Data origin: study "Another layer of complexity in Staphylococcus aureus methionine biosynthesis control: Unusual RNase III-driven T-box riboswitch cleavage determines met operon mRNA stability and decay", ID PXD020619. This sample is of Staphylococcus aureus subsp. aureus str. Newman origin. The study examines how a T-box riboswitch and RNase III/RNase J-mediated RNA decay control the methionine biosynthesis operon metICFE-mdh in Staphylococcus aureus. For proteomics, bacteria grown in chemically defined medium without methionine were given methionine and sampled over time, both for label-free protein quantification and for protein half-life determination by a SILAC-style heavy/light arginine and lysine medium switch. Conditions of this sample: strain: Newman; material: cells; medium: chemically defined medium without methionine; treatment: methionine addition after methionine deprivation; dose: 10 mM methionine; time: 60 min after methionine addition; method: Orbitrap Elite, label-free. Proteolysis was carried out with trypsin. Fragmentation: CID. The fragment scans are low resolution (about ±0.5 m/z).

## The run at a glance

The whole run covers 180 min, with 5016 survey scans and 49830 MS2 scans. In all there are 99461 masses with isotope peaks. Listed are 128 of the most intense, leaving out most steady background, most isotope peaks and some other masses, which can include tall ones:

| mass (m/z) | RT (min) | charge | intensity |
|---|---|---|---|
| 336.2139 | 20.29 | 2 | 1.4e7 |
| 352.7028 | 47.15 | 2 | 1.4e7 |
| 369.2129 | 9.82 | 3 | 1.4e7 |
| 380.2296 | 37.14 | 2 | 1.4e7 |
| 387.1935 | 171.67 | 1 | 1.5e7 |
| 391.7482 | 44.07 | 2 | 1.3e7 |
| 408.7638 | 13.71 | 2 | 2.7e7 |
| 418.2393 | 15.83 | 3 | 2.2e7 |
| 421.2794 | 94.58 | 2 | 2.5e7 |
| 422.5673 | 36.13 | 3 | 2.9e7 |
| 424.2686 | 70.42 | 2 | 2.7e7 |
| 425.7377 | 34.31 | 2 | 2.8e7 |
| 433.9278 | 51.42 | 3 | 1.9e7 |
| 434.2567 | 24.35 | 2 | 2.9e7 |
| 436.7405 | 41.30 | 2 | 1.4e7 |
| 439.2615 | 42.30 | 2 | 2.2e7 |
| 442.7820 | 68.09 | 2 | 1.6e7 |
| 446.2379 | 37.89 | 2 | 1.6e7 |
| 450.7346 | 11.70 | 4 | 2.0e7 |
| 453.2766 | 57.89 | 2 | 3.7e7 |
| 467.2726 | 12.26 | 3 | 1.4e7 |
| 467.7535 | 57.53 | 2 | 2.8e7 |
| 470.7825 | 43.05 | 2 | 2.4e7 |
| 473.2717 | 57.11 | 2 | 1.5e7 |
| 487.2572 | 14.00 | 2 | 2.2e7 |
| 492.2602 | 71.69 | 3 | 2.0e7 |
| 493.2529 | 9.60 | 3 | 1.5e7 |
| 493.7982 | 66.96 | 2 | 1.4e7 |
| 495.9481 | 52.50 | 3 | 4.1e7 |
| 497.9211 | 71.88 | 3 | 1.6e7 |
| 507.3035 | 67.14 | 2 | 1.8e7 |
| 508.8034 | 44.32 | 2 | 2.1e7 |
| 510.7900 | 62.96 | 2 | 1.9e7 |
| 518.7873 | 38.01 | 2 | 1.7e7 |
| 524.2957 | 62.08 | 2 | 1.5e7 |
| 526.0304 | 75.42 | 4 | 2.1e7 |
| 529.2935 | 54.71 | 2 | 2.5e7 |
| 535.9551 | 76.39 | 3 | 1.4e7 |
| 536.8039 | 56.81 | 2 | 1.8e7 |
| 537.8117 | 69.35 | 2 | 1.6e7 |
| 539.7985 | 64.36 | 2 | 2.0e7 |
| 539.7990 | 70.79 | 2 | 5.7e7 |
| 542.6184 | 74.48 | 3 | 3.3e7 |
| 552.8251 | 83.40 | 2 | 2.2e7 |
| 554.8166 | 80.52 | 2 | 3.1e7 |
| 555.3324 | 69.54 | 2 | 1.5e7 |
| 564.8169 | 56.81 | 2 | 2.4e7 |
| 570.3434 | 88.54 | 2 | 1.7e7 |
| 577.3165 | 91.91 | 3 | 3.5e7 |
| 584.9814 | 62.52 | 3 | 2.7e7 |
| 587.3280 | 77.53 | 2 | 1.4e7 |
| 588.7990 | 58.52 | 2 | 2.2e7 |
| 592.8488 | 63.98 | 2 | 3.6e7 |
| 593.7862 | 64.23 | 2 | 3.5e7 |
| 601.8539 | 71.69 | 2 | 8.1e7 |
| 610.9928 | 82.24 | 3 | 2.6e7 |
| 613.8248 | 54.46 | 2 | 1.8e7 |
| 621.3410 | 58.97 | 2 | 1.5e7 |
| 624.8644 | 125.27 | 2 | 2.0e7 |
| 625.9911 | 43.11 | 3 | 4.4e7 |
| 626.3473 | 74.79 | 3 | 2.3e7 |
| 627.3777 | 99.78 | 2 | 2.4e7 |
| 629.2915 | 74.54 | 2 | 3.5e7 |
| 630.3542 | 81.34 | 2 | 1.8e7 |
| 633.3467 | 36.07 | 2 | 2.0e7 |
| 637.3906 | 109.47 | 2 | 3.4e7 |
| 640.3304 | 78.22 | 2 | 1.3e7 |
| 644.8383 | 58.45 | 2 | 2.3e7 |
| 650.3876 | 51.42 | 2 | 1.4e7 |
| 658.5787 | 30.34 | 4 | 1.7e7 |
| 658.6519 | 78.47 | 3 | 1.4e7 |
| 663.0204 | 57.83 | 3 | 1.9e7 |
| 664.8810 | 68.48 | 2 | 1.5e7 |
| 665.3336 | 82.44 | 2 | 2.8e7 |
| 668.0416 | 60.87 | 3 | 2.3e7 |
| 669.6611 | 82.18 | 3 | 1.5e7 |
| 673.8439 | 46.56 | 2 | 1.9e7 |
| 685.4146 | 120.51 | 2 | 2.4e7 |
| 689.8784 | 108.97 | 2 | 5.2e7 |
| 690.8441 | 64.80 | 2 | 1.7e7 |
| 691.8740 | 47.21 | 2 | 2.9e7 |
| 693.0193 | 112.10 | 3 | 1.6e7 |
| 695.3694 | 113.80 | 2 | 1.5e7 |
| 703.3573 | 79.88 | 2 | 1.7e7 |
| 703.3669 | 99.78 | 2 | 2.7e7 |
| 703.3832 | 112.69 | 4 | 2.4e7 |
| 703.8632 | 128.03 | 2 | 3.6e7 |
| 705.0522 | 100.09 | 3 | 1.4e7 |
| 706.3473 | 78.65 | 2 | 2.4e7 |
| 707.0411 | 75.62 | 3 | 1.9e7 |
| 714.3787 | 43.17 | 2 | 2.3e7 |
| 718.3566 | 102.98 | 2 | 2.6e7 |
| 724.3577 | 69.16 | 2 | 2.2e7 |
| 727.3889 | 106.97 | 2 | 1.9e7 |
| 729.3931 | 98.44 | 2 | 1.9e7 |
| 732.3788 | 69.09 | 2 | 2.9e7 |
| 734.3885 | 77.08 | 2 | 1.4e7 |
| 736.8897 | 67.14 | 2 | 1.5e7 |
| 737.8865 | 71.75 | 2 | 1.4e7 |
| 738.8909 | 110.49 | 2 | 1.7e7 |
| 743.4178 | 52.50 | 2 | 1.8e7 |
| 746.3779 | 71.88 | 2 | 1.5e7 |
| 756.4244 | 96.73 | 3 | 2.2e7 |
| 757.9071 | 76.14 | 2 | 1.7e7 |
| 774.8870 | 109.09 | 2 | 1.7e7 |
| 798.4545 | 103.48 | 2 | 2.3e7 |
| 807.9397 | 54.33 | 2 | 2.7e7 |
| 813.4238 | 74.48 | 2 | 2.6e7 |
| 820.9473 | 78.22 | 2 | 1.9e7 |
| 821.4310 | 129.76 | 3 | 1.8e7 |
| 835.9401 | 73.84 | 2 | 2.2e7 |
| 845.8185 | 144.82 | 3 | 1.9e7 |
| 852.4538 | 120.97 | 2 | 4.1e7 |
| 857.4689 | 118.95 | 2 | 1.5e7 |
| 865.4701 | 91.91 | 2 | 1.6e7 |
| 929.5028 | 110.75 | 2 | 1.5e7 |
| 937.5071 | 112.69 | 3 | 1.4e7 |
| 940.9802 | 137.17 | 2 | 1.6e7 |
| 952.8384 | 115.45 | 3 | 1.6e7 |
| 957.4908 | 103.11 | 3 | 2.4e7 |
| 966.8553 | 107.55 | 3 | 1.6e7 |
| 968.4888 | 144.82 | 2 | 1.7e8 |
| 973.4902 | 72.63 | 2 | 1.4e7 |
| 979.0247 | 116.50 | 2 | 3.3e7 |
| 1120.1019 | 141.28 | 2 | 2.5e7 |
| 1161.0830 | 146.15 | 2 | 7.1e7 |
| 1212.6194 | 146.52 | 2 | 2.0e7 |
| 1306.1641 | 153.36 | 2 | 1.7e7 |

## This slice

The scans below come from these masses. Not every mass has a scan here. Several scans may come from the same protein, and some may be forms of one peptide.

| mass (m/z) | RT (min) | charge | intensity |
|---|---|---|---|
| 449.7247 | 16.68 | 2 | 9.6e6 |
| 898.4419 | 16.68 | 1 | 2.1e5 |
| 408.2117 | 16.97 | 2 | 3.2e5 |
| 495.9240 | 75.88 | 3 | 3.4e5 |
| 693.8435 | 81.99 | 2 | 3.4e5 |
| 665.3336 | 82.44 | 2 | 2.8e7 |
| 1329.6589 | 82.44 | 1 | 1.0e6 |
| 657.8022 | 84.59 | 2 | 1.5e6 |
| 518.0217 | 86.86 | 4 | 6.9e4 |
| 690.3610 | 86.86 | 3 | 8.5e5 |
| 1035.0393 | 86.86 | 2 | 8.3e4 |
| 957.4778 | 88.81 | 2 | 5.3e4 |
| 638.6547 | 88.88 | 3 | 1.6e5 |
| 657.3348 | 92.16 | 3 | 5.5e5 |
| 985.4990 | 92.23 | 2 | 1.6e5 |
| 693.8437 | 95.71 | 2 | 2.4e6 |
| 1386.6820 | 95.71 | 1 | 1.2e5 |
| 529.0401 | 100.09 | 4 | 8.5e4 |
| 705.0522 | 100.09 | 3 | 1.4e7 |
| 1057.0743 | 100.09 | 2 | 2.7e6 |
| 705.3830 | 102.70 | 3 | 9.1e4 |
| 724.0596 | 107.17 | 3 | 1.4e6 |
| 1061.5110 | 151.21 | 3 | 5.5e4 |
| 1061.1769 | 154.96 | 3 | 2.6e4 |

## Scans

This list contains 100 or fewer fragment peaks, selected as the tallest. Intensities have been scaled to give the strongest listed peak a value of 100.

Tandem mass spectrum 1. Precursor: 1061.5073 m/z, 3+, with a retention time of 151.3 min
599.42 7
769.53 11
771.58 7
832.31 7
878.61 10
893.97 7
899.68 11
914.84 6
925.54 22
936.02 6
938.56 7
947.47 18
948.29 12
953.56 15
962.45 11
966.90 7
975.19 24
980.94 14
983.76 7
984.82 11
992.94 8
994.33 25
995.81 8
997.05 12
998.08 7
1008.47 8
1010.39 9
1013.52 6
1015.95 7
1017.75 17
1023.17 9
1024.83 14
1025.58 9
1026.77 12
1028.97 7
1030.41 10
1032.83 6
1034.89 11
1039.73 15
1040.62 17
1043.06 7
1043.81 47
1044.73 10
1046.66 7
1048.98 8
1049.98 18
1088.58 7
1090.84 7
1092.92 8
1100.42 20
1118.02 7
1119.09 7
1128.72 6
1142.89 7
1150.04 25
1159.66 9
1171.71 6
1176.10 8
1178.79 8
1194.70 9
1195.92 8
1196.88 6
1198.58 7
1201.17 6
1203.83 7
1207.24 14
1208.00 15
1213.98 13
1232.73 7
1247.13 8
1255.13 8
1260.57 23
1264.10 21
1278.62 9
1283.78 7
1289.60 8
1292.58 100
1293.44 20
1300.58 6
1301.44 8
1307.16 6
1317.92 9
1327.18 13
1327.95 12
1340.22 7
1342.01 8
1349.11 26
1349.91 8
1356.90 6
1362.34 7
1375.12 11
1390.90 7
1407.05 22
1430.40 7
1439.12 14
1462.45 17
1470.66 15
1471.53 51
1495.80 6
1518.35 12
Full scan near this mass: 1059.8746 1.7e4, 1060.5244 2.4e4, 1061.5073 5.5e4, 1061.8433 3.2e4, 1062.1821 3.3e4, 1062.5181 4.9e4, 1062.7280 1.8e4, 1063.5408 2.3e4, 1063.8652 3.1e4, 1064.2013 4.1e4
Likeliest peptide: IQEDIGLDVLVHGEFERN(deam)DM(ox)VEFFGEK
Conf.: 75%
Not ruled out: n/a
Source protein: 5-methyltetrahydropteroyltriglutamate--homocysteine methyltransferase (metE, A6QE38), if the peptide is right
Peak identities:
- 599.42: b5
- 769.53: b7
- 994.33: y16++
- 1043.81: y17++
- 1100.42: y18++ or y9-NH3
- 1150.04: y19++
- 1208.00: y20++
- 1213.98: b21++
- 1264.10: y21++
- 1278.62: b22++
- 1292.58: y22++
- 1349.11: y23++
- 1407.05: y24++
- 1471.53: y25++

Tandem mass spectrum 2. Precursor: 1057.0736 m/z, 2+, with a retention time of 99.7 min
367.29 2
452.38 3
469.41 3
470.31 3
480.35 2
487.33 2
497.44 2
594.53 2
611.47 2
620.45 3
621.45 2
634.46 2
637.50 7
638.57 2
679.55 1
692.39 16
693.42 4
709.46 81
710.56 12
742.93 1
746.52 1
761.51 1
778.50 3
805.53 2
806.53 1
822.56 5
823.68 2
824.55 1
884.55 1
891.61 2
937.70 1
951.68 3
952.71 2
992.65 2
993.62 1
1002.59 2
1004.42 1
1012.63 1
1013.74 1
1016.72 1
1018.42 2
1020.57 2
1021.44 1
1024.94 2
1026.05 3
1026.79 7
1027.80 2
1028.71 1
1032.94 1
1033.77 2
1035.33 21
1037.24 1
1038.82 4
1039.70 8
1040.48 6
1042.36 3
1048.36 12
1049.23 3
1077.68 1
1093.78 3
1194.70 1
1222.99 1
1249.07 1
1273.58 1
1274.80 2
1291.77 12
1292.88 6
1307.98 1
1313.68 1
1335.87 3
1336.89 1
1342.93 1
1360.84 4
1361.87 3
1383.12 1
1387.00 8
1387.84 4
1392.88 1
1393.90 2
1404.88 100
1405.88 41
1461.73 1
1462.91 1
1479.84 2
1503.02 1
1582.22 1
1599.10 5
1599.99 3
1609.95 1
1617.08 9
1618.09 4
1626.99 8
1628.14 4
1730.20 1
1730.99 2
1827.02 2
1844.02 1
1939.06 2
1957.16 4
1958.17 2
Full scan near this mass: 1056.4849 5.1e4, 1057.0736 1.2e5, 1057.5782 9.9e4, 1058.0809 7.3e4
Likeliest peptide: RLNLPDLPTTTIGSFPQSR
Conf.: 99%
Not ruled out: n/a
Source protein: 5-methyltetrahydropteroyltriglutamate--homocysteine methyltransferase (metE, A6QE38)
Peak identities:
- 470.31: y4-NH3
- 480.35: b4-NH3
- 497.44: b4
- 594.53: b5
- 637.50: y12-H2O++
- 692.39: b6-NH3
- 693.42: b6-NH3 13C
- 709.46: b6
- 710.56: b6 13C
- 778.50: y7
- 822.56: b7
- 823.68: b7 13C
- 1020.57: b9
- 1021.44: b9 13C
- 1048.36: p-H2O++
- 1291.77: y12
- 1292.88: y12 13C
- 1335.87: b12
- 1336.89: b12 13C
- 1404.88: y13
- 1405.88: y13 13C
- 1479.84: b14
- 1617.08: y15
- 1618.09: y15 13C
- 1626.99: b15
- 1628.14: b15 13C
- 1827.02: y17-NH3
- 1957.16: y18
- 1958.17: y18 13C

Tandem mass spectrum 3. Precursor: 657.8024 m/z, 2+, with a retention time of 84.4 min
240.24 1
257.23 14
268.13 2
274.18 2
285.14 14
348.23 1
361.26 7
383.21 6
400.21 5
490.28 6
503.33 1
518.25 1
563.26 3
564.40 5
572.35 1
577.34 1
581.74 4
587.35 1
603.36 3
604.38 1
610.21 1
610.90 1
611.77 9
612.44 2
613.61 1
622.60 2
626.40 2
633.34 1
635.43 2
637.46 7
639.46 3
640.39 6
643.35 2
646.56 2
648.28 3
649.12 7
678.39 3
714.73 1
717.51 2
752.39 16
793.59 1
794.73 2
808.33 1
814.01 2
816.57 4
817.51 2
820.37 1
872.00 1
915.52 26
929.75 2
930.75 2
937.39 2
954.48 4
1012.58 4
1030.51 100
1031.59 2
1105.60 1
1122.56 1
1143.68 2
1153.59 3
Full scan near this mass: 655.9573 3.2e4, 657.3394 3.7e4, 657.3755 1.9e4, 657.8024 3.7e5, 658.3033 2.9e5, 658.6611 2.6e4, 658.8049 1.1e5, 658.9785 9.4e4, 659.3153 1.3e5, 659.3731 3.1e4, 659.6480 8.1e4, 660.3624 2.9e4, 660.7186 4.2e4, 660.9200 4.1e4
Likeliest peptide: (cam)-NLDYDFESVR
Conf.: 70%
Not ruled out: n/a
Source protein: 5-methyltetrahydropteroyltriglutamate--homocysteine methyltransferase (metE, A6QE38), if the peptide is right
Peak identities:
- 257.23: a2 or y2-NH3
- 285.14: b2
- 361.26: y3
- 383.21: b3-NH3
- 400.21: b3
- 490.28: y4
- 563.26: b4
- 637.46: y5
- 678.39: b5
- 752.39: y6
- 915.52: y7
- 954.48: b7
- 1012.58: y8-H2O
- 1030.51: y8
- 1031.59: y8 13C

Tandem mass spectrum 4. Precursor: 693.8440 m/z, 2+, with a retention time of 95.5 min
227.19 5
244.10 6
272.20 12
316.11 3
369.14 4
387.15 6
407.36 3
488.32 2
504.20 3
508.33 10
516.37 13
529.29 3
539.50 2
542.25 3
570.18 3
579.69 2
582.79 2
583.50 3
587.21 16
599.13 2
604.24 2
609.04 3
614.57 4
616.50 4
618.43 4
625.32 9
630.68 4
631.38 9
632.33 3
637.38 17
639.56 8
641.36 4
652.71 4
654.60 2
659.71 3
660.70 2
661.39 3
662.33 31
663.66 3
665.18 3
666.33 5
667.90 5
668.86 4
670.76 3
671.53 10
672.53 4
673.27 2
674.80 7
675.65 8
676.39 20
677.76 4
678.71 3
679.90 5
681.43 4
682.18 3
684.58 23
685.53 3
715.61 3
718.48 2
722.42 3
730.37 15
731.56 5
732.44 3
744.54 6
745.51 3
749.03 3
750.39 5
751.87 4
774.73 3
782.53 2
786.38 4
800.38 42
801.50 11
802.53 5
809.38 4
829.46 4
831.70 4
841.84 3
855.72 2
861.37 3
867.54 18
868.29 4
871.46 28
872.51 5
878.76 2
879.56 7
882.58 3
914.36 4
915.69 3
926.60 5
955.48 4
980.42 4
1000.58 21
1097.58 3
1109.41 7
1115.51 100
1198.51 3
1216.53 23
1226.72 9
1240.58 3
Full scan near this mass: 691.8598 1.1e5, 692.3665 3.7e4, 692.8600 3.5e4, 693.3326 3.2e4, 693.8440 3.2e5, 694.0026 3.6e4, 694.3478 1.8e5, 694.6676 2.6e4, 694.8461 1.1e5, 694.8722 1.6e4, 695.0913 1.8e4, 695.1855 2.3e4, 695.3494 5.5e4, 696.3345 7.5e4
Likeliest peptide: (cam)-ITDEAYETFLK
Conf.: 85%
Not ruled out: n/a
Source protein: 5-methyltetrahydropteroyltriglutamate--homocysteine methyltransferase (metE, A6QE38)
Peak identities:
- 244.10: a2
- 272.20: b2
- 369.14: b3-H2O
- 387.15: b3
- 407.36: y3
- 488.32: a4
- 508.33: y4
- 516.37: b4
- 587.21: b5
- 637.38: y5
- 684.58: p-H2O++
- 750.39: b6
- 800.38: y6
- 801.50: y6 13C
- 861.37: b7-H2O
- 871.46: y7
- 872.51: y7 13C
- 980.42: b8
- 1000.58: y8
- 1097.58: y9-H2O
- 1109.41: b9-H2O
- 1115.51: y9
- 1216.53: y10
- 1240.58: b10

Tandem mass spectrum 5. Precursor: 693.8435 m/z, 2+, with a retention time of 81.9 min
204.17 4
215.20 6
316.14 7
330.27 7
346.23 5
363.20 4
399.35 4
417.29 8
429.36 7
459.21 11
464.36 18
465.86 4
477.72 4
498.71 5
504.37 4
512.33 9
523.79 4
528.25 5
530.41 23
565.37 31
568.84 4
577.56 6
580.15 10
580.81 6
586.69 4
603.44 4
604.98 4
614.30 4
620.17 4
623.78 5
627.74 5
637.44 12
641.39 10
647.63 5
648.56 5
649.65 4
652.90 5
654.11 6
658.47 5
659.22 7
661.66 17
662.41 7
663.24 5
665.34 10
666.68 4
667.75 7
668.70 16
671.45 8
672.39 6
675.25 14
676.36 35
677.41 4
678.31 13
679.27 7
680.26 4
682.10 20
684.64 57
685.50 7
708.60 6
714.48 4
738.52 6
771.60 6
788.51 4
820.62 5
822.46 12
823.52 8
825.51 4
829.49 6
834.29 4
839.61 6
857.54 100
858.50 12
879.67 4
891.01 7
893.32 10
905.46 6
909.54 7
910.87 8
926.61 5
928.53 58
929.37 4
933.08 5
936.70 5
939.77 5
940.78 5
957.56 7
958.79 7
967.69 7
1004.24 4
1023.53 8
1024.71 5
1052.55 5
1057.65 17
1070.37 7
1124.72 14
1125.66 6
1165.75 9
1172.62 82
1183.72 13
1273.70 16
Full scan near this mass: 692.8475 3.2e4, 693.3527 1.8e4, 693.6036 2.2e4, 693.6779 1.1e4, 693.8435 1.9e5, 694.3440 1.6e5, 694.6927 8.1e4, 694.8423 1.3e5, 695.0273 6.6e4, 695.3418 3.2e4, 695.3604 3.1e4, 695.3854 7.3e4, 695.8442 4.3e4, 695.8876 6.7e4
Likeliest peptide: not identified

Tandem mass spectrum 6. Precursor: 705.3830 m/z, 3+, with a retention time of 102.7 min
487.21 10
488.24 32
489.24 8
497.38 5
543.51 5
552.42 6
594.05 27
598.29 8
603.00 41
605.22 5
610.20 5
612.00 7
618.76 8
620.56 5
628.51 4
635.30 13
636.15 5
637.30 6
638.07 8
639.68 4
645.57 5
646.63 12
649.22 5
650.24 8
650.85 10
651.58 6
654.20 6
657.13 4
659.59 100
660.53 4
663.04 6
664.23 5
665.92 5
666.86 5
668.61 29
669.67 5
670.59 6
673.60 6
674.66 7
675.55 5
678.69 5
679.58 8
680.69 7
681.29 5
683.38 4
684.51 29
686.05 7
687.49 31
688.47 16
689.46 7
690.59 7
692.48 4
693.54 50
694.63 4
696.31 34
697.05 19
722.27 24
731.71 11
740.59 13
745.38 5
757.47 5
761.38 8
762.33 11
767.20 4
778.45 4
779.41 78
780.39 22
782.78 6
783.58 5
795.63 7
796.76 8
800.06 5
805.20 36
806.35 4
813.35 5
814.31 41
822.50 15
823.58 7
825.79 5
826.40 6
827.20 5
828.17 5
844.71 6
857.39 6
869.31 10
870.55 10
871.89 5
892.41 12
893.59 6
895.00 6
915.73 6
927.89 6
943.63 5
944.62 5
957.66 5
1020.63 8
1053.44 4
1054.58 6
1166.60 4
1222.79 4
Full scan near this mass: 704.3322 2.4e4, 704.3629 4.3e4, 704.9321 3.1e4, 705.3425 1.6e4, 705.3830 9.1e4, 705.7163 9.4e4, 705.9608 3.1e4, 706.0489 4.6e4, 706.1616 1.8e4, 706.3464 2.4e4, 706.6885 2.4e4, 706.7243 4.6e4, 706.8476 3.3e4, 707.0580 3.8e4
Likeliest peptide: RLNLPDLPTTTIGSFPQ(deam)SR
Conf.: 90%
Not ruled out: n/a
Source protein: 5-methyltetrahydropteroyltriglutamate--homocysteine methyltransferase (metE, A6QE38)
Peak identities:
- 488.24: y4
- 489.24: y4 13C
- 598.29: y11++
- 603.00: b11-H2O++
- 635.30: y5
- 636.15: y5 13C
- 646.63: y12++
- 659.59: b12-H2O++
- 668.61: b12++
- 697.05: b13++
- 722.27: y6
- 740.59: b14++
- 761.38: y7-H2O or y14++
- 762.33: y7-NH3
- 779.41: y7
- 780.39: y7 13C
- 814.31: b15++
- 822.50: b7
- 823.58: b7 13C
- 892.41: y8
- 893.59: y8 13C
- 1020.63: b9

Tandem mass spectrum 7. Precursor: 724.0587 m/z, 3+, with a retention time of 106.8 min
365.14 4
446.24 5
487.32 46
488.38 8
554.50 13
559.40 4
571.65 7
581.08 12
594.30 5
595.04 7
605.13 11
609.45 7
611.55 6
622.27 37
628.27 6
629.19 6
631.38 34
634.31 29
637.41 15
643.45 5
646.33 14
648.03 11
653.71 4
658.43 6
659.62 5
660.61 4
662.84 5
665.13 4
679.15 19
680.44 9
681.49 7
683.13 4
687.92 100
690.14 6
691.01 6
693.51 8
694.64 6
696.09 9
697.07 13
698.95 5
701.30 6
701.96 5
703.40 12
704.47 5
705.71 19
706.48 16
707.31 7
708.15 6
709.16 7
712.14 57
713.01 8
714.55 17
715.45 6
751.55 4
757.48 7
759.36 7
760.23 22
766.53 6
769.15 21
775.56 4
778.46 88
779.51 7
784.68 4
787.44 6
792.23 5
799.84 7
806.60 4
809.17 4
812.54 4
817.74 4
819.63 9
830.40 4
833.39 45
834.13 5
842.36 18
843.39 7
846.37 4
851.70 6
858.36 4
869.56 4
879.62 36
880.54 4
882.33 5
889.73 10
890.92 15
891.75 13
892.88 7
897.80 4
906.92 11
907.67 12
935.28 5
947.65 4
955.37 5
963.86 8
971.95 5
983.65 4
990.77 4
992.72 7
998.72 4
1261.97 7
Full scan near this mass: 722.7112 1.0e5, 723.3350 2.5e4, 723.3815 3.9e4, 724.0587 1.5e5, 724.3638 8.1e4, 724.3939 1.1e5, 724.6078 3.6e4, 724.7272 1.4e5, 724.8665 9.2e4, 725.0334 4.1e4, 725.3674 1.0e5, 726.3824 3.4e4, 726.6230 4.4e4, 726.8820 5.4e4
Compared with scan 2, this peptide measures about 57.02 Da heavier. Shared peaks include that scan's y7. Shifted by that mass: scan 2's b4 to 554.50, b6 to 766.53, b7 to 879.62.
Likeliest peptide: (cam)-RLNLPDLPTTTIGSFPQSR
Conf.: 65%
Not ruled out: n/a
Source protein: 5-methyltetrahydropteroyltriglutamate--homocysteine methyltransferase (metE, A6QE38), if the peptide is right
Peak identities:
- 487.32: y4
- 488.38: y4 13C
- 554.50: b4
- 581.08: b10-H2O++
- 631.38: b11-H2O++
- 634.31: y5
- 646.33: y12++
- 687.92: b12-H2O++
- 697.07: b12++
- 760.23: b14-H2O++ or y14++
- 766.53: b6
- 769.15: b14++
- 778.46: y7
- 779.51: y7 13C
- 842.36: b15++
- 879.62: b7
- 880.54: b7 13C
- 890.92: b16++
- 992.72: y9

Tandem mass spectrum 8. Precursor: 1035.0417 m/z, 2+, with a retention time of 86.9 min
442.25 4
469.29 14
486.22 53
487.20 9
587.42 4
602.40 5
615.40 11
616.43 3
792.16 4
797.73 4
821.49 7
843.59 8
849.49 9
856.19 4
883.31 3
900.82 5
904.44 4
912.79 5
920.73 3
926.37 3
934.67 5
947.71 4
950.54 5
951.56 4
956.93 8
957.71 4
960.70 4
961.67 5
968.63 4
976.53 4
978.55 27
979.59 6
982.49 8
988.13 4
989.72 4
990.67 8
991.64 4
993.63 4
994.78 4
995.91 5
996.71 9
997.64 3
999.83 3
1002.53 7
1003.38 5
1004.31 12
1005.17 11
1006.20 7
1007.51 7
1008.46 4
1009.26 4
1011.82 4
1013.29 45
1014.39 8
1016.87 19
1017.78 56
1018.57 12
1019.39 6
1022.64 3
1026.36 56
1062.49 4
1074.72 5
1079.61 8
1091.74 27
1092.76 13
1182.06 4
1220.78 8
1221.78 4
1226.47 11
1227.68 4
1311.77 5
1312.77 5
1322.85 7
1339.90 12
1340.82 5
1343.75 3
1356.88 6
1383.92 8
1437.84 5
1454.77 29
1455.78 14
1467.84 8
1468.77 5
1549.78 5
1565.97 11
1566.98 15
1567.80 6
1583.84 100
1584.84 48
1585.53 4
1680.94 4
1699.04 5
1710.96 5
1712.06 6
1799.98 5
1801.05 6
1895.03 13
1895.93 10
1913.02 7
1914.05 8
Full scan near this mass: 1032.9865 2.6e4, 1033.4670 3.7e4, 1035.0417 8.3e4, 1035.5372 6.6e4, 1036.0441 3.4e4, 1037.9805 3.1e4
Likeliest peptide: RITDEAYETFLKNEIAR
Conf.: 99%
Not ruled out: n/a
Source protein: 5-methyltetrahydropteroyltriglutamate--homocysteine methyltransferase (metE, A6QE38)
Peak identities:
- 469.29: b4-NH3
- 486.22: b4
- 487.20: b4 13C
- 587.42: a5
- 602.40: y5
- 615.40: b5
- 616.43: b5 13C
- 821.49: a7
- 843.59: y7
- 849.49: b7
- 950.54: a8
- 956.93: y16++
- 978.55: b8
- 979.59: b8 13C
- 990.67: y8
- 991.64: y8 13C
- 1026.36: p-H2O++
- 1062.49: b9-NH3
- 1074.72: y9-NH3
- 1079.61: b9
- 1091.74: y9
- 1092.76: y9 13C
- 1220.78: y10
- 1221.78: y10 13C
- 1311.77: a11
- 1339.90: b11
- 1340.82: b11 13C
- 1383.92: y11
- 1437.84: y12-NH3
- 1454.77: y12
- 1455.78: y12 13C
- 1467.84: b12
- 1468.77: b12 13C
- 1583.84: y13
- 1584.84: y13 13C
- 1680.94: y14-H2O
- 1699.04: y14
- 1710.96: b14
- 1712.06: b14 13C
- 1799.98: y15
- 1801.05: y15 13C
- 1895.03: b16
- 1895.93: b16 13C
- 1913.02: y16
- 1914.05: y16 13C

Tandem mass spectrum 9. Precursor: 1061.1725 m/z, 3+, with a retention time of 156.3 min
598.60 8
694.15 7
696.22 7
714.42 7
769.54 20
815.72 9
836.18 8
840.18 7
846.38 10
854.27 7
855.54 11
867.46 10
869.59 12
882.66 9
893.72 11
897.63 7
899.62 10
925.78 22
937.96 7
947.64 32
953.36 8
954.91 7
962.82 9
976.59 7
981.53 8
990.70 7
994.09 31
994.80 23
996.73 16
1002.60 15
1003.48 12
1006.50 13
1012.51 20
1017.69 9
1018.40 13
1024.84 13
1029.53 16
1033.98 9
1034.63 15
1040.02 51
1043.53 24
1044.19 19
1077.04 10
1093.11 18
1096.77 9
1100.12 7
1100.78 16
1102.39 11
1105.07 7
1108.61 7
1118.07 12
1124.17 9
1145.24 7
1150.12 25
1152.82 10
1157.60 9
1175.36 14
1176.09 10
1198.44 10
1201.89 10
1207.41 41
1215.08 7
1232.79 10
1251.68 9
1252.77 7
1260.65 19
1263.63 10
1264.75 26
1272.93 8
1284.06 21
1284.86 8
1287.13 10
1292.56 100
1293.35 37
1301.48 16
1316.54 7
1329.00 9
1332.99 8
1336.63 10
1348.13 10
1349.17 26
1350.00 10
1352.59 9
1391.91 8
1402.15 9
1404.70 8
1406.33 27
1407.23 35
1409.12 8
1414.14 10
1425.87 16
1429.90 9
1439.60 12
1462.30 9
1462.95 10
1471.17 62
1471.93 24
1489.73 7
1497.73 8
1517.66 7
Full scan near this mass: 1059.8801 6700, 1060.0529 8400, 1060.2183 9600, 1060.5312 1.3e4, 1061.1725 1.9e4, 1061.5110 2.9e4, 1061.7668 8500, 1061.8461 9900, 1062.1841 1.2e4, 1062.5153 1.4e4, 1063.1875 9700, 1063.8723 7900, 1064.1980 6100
Likeliest peptide: IQEDIGLDVLVHGEFERNDM(ox)VEFFGEK
Conf.: 90%
Not ruled out: n/a
Source protein: 5-methyltetrahydropteroyltriglutamate--homocysteine methyltransferase (metE, A6QE38)
Peak identities:
- 696.22: y17+++
- 769.54: b7
- 855.54: y7
- 867.46: b8-NH3
- 937.96: y24+++
- 994.09: y16++
- 1002.60: y8
- 1003.48: y8 13C
- 1043.53: y17++
- 1096.77: b10
- 1100.12: y18++
- 1207.41: y20++
- 1263.63: y21++
- 1292.56: y22++
- 1406.33: y24++
- 1471.17: y25++

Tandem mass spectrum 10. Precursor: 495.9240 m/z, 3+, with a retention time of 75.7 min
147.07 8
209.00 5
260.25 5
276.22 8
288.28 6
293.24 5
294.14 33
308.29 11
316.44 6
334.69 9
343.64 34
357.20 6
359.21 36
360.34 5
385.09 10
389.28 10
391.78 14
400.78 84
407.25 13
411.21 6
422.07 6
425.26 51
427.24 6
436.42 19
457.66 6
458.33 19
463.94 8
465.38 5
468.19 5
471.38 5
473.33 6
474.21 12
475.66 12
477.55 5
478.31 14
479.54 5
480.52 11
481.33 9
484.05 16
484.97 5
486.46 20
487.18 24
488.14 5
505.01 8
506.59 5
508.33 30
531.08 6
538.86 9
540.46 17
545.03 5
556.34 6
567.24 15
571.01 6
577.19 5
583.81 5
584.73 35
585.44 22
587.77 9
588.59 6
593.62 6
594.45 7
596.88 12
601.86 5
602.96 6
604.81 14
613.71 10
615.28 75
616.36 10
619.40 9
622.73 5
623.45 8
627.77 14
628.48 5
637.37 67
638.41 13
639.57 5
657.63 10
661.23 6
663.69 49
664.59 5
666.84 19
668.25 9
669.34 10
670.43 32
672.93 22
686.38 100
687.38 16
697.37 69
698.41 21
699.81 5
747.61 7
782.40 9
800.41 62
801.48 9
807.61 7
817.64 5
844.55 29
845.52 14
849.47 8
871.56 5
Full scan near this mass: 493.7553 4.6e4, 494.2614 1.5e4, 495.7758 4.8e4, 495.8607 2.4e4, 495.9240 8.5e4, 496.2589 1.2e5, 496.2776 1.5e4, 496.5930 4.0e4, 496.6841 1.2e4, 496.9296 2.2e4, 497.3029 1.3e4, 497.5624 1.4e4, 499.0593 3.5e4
Relative to scan 4, this peptide measures about 99.08 Da heavier. The peaks in common include scan 4's y3, y4, y5, y6 and y7. Shifted by that mass: scan 4's b4 to 615.28 (b5 here), b5 to 686.38 (b6 here), b6 to 849.47 (b7 here).
Likeliest peptide: RITDEAYETFLK
Conf.: 99%
Not ruled out: n/a
Source protein: 5-methyltetrahydropteroyltriglutamate--homocysteine methyltransferase (metE, A6QE38)
Peak identities:
- 147.07: y1
- 260.25: y2
- 308.29: b5++
- 334.69: b6-H2O++
- 343.64: b6++
- 389.28: y3-H2O
- 400.78: y6++
- 407.25: y3
- 425.26: b7++
- 436.42: y7++
- 458.33: a4
- 508.33: y4
- 540.46: b9++
- 604.81: b10-H2O++
- 613.71: b10++
- 615.28: b5
- 616.36: b5 13C
- 619.40: y5-H2O
- 637.37: y5
- 638.41: y5 13C
- 670.43: b11++
- 686.38: b6
- 687.38: b6 13C
- 800.41: y6
- 801.48: y6 13C
- 849.47: b7
- 871.56: y7

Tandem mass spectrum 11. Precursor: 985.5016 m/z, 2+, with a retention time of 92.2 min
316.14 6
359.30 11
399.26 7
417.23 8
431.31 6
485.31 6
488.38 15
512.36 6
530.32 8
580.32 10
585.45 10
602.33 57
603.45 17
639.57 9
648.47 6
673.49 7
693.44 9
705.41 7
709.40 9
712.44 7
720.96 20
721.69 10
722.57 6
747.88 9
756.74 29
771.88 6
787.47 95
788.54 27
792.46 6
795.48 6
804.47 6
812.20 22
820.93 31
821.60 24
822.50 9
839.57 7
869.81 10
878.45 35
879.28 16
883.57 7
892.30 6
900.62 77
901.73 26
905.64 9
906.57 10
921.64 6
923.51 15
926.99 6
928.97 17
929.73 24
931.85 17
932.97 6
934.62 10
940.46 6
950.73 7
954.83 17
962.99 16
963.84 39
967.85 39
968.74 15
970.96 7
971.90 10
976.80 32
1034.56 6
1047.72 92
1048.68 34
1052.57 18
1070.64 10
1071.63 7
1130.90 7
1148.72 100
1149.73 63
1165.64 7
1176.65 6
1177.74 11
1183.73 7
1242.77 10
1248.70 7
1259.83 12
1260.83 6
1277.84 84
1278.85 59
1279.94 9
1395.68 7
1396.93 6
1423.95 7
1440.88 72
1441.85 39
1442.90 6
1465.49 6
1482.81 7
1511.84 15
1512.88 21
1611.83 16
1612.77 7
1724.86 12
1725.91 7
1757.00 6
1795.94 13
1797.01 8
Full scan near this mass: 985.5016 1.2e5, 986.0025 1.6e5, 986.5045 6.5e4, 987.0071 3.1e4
Relative to scan 8, this peptide measures about 99.08 Da lighter. Shared peaks include scan 8's y5. Shifted by that mass: that scan's b14 to 1611.83 (b13 here), b16 to 1795.94 (b15 here).
Likeliest peptide: ITDEAYETFLK(cam)NEIAR
Conf.: 90%
Not ruled out: n/a
Source protein: 5-methyltetrahydropteroyltriglutamate--homocysteine methyltransferase (metE, A6QE38)
Peak identities:
- 359.30: y3
- 431.31: a4
- 488.38: y4
- 512.36: b5-H2O
- 530.32: b5
- 585.45: y5-NH3
- 602.33: y5
- 603.45: y5 13C
- 639.57: y10++
- 693.44: b6
- 720.96: y11++
- 756.74: y12++
- 787.47: y6
- 788.54: y6 13C
- 804.47: b7-H2O
- 812.20: y13-H2O++
- 820.93: y13++
- 878.45: y14++
- 883.57: y7-NH3
- 900.62: y7
- 901.73: y7 13C
- 923.51: b8
- 928.97: y15++
- 976.80: p-H2O++
- 1047.72: y8
- 1048.68: y8 13C
- 1052.57: b9-H2O
- 1070.64: b9
- 1071.63: b9 13C
- 1148.72: y9
- 1149.73: y9 13C
- 1165.64: b10-H2O
- 1183.73: b10
- 1259.83: y10-H2O
- 1277.84: y10
- 1278.85: y10 13C
- 1440.88: y11
- 1441.85: y11 13C
- 1482.81: b12
- 1511.84: y12
- 1611.83: b13
- 1612.77: b13 13C
- 1724.86: b14
- 1725.91: b14 13C
- 1795.94: b15
- 1797.01: b15 13C

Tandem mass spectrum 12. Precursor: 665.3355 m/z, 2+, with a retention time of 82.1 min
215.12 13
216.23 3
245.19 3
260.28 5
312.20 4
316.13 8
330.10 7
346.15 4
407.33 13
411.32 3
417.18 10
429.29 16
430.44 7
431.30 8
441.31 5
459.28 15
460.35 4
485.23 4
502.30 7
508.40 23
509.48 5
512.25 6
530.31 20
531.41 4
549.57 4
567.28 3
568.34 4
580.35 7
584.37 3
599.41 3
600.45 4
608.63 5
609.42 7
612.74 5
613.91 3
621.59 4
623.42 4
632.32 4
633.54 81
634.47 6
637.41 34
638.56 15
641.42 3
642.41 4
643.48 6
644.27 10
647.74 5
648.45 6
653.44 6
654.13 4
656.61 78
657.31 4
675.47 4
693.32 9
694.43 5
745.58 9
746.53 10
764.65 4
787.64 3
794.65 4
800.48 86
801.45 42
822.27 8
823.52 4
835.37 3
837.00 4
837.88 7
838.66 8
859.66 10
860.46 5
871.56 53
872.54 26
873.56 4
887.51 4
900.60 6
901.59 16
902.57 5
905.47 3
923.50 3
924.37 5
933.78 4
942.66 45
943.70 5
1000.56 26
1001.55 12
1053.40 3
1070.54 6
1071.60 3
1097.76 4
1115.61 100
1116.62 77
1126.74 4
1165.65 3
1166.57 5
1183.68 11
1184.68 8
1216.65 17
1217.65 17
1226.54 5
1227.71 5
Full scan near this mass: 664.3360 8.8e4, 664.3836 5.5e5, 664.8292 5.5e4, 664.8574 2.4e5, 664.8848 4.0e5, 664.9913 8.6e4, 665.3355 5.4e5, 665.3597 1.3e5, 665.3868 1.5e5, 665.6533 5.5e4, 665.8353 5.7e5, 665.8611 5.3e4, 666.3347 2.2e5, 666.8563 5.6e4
Relative to scan 4, the neutral mass is about 57.02 Da lighter. The peaks in common include scan 4's y3, y4, y5, y6, y7, y8, y9 and y10. Moved by the same mass: that scan's b2 to 215.12, b4 to 459.28, b5 to 530.31, b6 to 693.32, b8 to 923.50.
Likeliest peptide: ITDEAYETFLK
Conf.: 99%
Not ruled out: n/a
Source protein: 5-methyltetrahydropteroyltriglutamate--homocysteine methyltransferase (metE, A6QE38)
Peak identities:
- 215.12: b2
- 260.28: y2
- 312.20: b3-H2O
- 407.33: y3
- 431.30: a4
- 441.31: b4-H2O
- 459.28: b4
- 460.35: b4 13C
- 502.30: a5
- 508.40: y4
- 509.48: y4 13C
- 512.25: b5-H2O
- 530.31: b5
- 531.41: b5 13C
- 637.41: y5
- 638.56: y5 13C
- 656.61: p-H2O++
- 693.32: b6
- 694.43: b6 13C
- 800.48: y6
- 801.45: y6 13C
- 822.27: b7
- 871.56: y7
- 872.54: y7 13C
- 905.47: b8-H2O
- 923.50: b8
- 1000.56: y8
- 1001.55: y8 13C
- 1070.54: b9
- 1071.60: b9 13C
- 1115.61: y9
- 1116.62: y9 13C
- 1165.65: b10-H2O
- 1183.68: b10
- 1184.68: b10 13C
- 1216.65: y10

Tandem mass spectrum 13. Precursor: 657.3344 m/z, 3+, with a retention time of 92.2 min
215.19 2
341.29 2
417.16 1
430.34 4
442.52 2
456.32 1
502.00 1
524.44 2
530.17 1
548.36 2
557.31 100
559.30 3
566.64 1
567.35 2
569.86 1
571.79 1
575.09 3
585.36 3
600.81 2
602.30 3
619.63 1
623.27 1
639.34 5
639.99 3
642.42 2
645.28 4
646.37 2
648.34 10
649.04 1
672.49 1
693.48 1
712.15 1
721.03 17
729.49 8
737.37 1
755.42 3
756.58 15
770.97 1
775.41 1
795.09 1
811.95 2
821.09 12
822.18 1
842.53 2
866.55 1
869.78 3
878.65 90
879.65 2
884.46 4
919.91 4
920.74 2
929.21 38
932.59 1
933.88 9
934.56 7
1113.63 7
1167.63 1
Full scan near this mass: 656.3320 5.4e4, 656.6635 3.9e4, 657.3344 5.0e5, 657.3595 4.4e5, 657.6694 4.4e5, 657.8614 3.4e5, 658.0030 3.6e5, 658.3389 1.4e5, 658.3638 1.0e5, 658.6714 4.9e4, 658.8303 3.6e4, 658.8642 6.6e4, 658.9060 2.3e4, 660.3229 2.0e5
Same neutral mass as scan 11, in a different charge state and at about the same time. Shared peaks include that scan's y5, y10++, y11++, y12++, y13++, y14++ and y15++.
Likeliest peptide: ITDEAYETFLK(cam)NEIAR
Conf.: 65%
Not ruled out: n/a
Source protein: 5-methyltetrahydropteroyltriglutamate--homocysteine methyltransferase (metE, A6QE38), if the peptide is right
Peak identities:
- 215.19: b2
- 341.29: y3-H2O
- 575.09: y9++
- 585.36: y5-NH3
- 602.30: y5
- 639.34: y10++
- 721.03: y11++
- 756.58: y12++
- 821.09: y13++
- 878.65: y14++
- 919.91: y15-H2O++
- 929.21: y15++

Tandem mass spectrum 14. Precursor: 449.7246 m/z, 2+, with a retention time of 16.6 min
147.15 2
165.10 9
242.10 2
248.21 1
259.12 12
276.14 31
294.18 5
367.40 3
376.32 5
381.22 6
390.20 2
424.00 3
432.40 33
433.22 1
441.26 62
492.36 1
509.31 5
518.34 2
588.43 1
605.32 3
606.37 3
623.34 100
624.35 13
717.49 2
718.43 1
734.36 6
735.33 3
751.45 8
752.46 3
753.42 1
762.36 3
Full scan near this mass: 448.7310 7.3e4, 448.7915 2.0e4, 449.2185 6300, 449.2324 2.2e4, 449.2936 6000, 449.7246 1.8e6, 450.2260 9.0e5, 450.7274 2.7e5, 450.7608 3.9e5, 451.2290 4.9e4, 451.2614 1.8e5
Likeliest peptide: FQNQSFK
Conf.: 99%
Not ruled out: n/a
Source protein: 5-methyltetrahydropteroyltriglutamate--homocysteine methyltransferase (metE, A6QE38)
Peak identities:
- 147.15: y1
- 248.21: a2
- 259.12: b2-NH3
- 276.14: b2
- 294.18: y2
- 367.40: y6-H2O++
- 376.32: y6++
- 381.22: y3
- 390.20: b3
- 509.31: y4
- 518.34: b4
- 623.34: y5
- 624.35: y5 13C
- 751.45: y6

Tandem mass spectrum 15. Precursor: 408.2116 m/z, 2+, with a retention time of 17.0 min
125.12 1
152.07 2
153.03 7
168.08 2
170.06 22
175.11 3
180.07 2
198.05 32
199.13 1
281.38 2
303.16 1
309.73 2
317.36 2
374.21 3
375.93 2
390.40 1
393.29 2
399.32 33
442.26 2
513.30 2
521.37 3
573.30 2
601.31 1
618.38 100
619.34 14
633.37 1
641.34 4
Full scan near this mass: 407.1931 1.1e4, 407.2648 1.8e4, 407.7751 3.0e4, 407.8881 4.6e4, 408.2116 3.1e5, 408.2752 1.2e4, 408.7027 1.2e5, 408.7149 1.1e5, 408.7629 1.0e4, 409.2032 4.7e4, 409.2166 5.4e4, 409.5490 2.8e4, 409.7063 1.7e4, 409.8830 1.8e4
Likeliest peptide: QS(-h2o)PFAQR
Conf.: 90%
Not ruled out: n/a
Source protein: 5-methyltetrahydropteroyltriglutamate--homocysteine methyltransferase (metE, A6QE38)
Peak identities:
- 170.06: a2
- 175.11: y1
- 198.05: b2
- 303.16: y2
- 374.21: y3
- 399.32: p-H2O++
- 442.26: b4
- 513.30: b5
- 521.37: y4
- 618.38: y5
- 619.34: y5 13C
- 641.34: b6

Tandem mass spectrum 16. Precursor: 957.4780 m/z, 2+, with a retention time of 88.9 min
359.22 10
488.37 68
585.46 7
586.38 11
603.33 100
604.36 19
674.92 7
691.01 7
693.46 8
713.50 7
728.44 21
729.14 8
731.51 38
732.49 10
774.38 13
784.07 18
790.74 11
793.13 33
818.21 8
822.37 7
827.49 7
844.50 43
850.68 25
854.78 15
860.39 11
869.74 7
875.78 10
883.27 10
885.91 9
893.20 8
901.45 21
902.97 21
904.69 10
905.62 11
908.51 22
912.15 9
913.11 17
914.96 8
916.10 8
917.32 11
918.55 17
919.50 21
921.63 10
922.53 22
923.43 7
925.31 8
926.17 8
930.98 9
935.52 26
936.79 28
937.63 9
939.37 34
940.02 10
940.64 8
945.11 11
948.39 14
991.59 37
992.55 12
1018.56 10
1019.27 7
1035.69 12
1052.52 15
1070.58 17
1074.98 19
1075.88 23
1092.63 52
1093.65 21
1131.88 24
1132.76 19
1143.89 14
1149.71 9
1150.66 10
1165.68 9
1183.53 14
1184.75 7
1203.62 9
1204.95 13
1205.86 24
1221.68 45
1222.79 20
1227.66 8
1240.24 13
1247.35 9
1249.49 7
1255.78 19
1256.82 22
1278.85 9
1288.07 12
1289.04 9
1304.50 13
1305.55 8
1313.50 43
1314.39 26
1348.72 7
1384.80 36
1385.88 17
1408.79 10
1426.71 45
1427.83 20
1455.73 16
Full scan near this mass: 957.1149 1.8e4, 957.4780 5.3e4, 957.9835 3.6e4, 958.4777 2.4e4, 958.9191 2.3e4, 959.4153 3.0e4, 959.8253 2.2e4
Compared with scan 11, this peptide measures about 56.05 Da lighter. Recurring here: scan 11's b6, b8, b9, b10, y3 and y4. Moved by the same mass: that scan's b12 to 1426.71, y6 to 731.51, y7 to 844.50, y8 to 991.59, y9 to 1092.63.
Likeliest peptide: ITDEAYETFLKN(deam)EIAR
Conf.: 99%
Not ruled out: n/a
Source protein: 5-methyltetrahydropteroyltriglutamate--homocysteine methyltransferase (metE, A6QE38)
Peak identities:
- 359.22: y3
- 488.37: y4
- 585.46: y5-H2O
- 603.33: y5
- 604.36: y5 13C
- 693.46: b6
- 713.50: y6-H2O
- 728.44: y12++
- 731.51: y6
- 732.49: y6 13C
- 793.13: y13++
- 822.37: b7
- 827.49: y7-NH3
- 844.50: y7
- 850.68: y14++
- 923.43: b8
- 948.39: p-H2O++
- 991.59: y8
- 992.55: y8 13C
- 1052.52: b9-H2O
- 1070.58: b9
- 1092.63: y9
- 1093.65: y9 13C
- 1183.53: b10
- 1203.62: y10-H2O
- 1221.68: y10
- 1222.79: y10 13C
- 1384.80: y11
- 1385.88: y11 13C
- 1408.79: b12-H2O
- 1426.71: b12
- 1427.83: b12 13C
- 1455.73: y12

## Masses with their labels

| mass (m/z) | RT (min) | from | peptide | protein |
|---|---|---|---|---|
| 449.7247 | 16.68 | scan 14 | FQNQSFK | metE |
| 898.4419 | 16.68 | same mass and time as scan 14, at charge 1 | FQNQSFK | metE |
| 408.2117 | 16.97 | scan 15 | QS(-h2o)PFAQR | metE |
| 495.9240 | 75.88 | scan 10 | RITDEAYETFLK | metE |
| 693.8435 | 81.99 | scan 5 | no label | - |
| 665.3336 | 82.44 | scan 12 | ITDEAYETFLK | metE |
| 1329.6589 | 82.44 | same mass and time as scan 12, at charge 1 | ITDEAYETFLK | metE |
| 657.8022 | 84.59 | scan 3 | (cam)-NLDYDFESVR (uncertain) | metE, if the peptide is right |
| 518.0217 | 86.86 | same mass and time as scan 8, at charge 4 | RITDEAYETFLKNEIAR | metE |
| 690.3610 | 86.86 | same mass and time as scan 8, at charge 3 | RITDEAYETFLKNEIAR | metE |
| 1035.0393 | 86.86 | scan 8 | RITDEAYETFLKNEIAR | metE |
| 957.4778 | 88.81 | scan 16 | ITDEAYETFLKN(deam)EIAR | metE |
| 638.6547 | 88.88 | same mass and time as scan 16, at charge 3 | ITDEAYETFLKN(deam)EIAR | metE |
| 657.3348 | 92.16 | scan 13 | ITDEAYETFLK(cam)NEIAR (uncertain) | metE, if the peptide is right |
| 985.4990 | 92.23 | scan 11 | ITDEAYETFLK(cam)NEIAR | metE |
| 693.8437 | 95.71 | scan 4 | (cam)-ITDEAYETFLK | metE |
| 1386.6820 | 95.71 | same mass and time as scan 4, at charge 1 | (cam)-ITDEAYETFLK | metE |
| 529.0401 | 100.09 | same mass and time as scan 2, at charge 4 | RLNLPDLPTTTIGSFPQSR | metE |
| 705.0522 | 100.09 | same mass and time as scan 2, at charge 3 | RLNLPDLPTTTIGSFPQSR | metE |
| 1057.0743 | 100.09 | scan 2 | RLNLPDLPTTTIGSFPQSR | metE |
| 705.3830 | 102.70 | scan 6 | RLNLPDLPTTTIGSFPQ(deam)SR | metE |
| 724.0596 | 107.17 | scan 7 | (cam)-RLNLPDLPTTTIGSFPQSR (uncertain) | metE, if the peptide is right |
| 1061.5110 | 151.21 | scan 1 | IQEDIGLDVLVHGEFERN(deam)DM(ox)VEFFGEK (uncertain) | metE, if the peptide is right |
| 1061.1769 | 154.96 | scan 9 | IQEDIGLDVLVHGEFERNDM(ox)VEFFGEK | metE |

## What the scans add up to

- Scans 2, 4, 6, 8, 9, 10, 11, 12, 14, 15 and 16: 8 peptides of 5-methyltetrahydropteroyltriglutamate--homocysteine methyltransferase (metE, A6QE38). These scans cover residues 376-382, 396-402, 409-427, 440-456 and 460-486 of its 742 residues. Scans 1, 3, 7 and 13 may belong here too.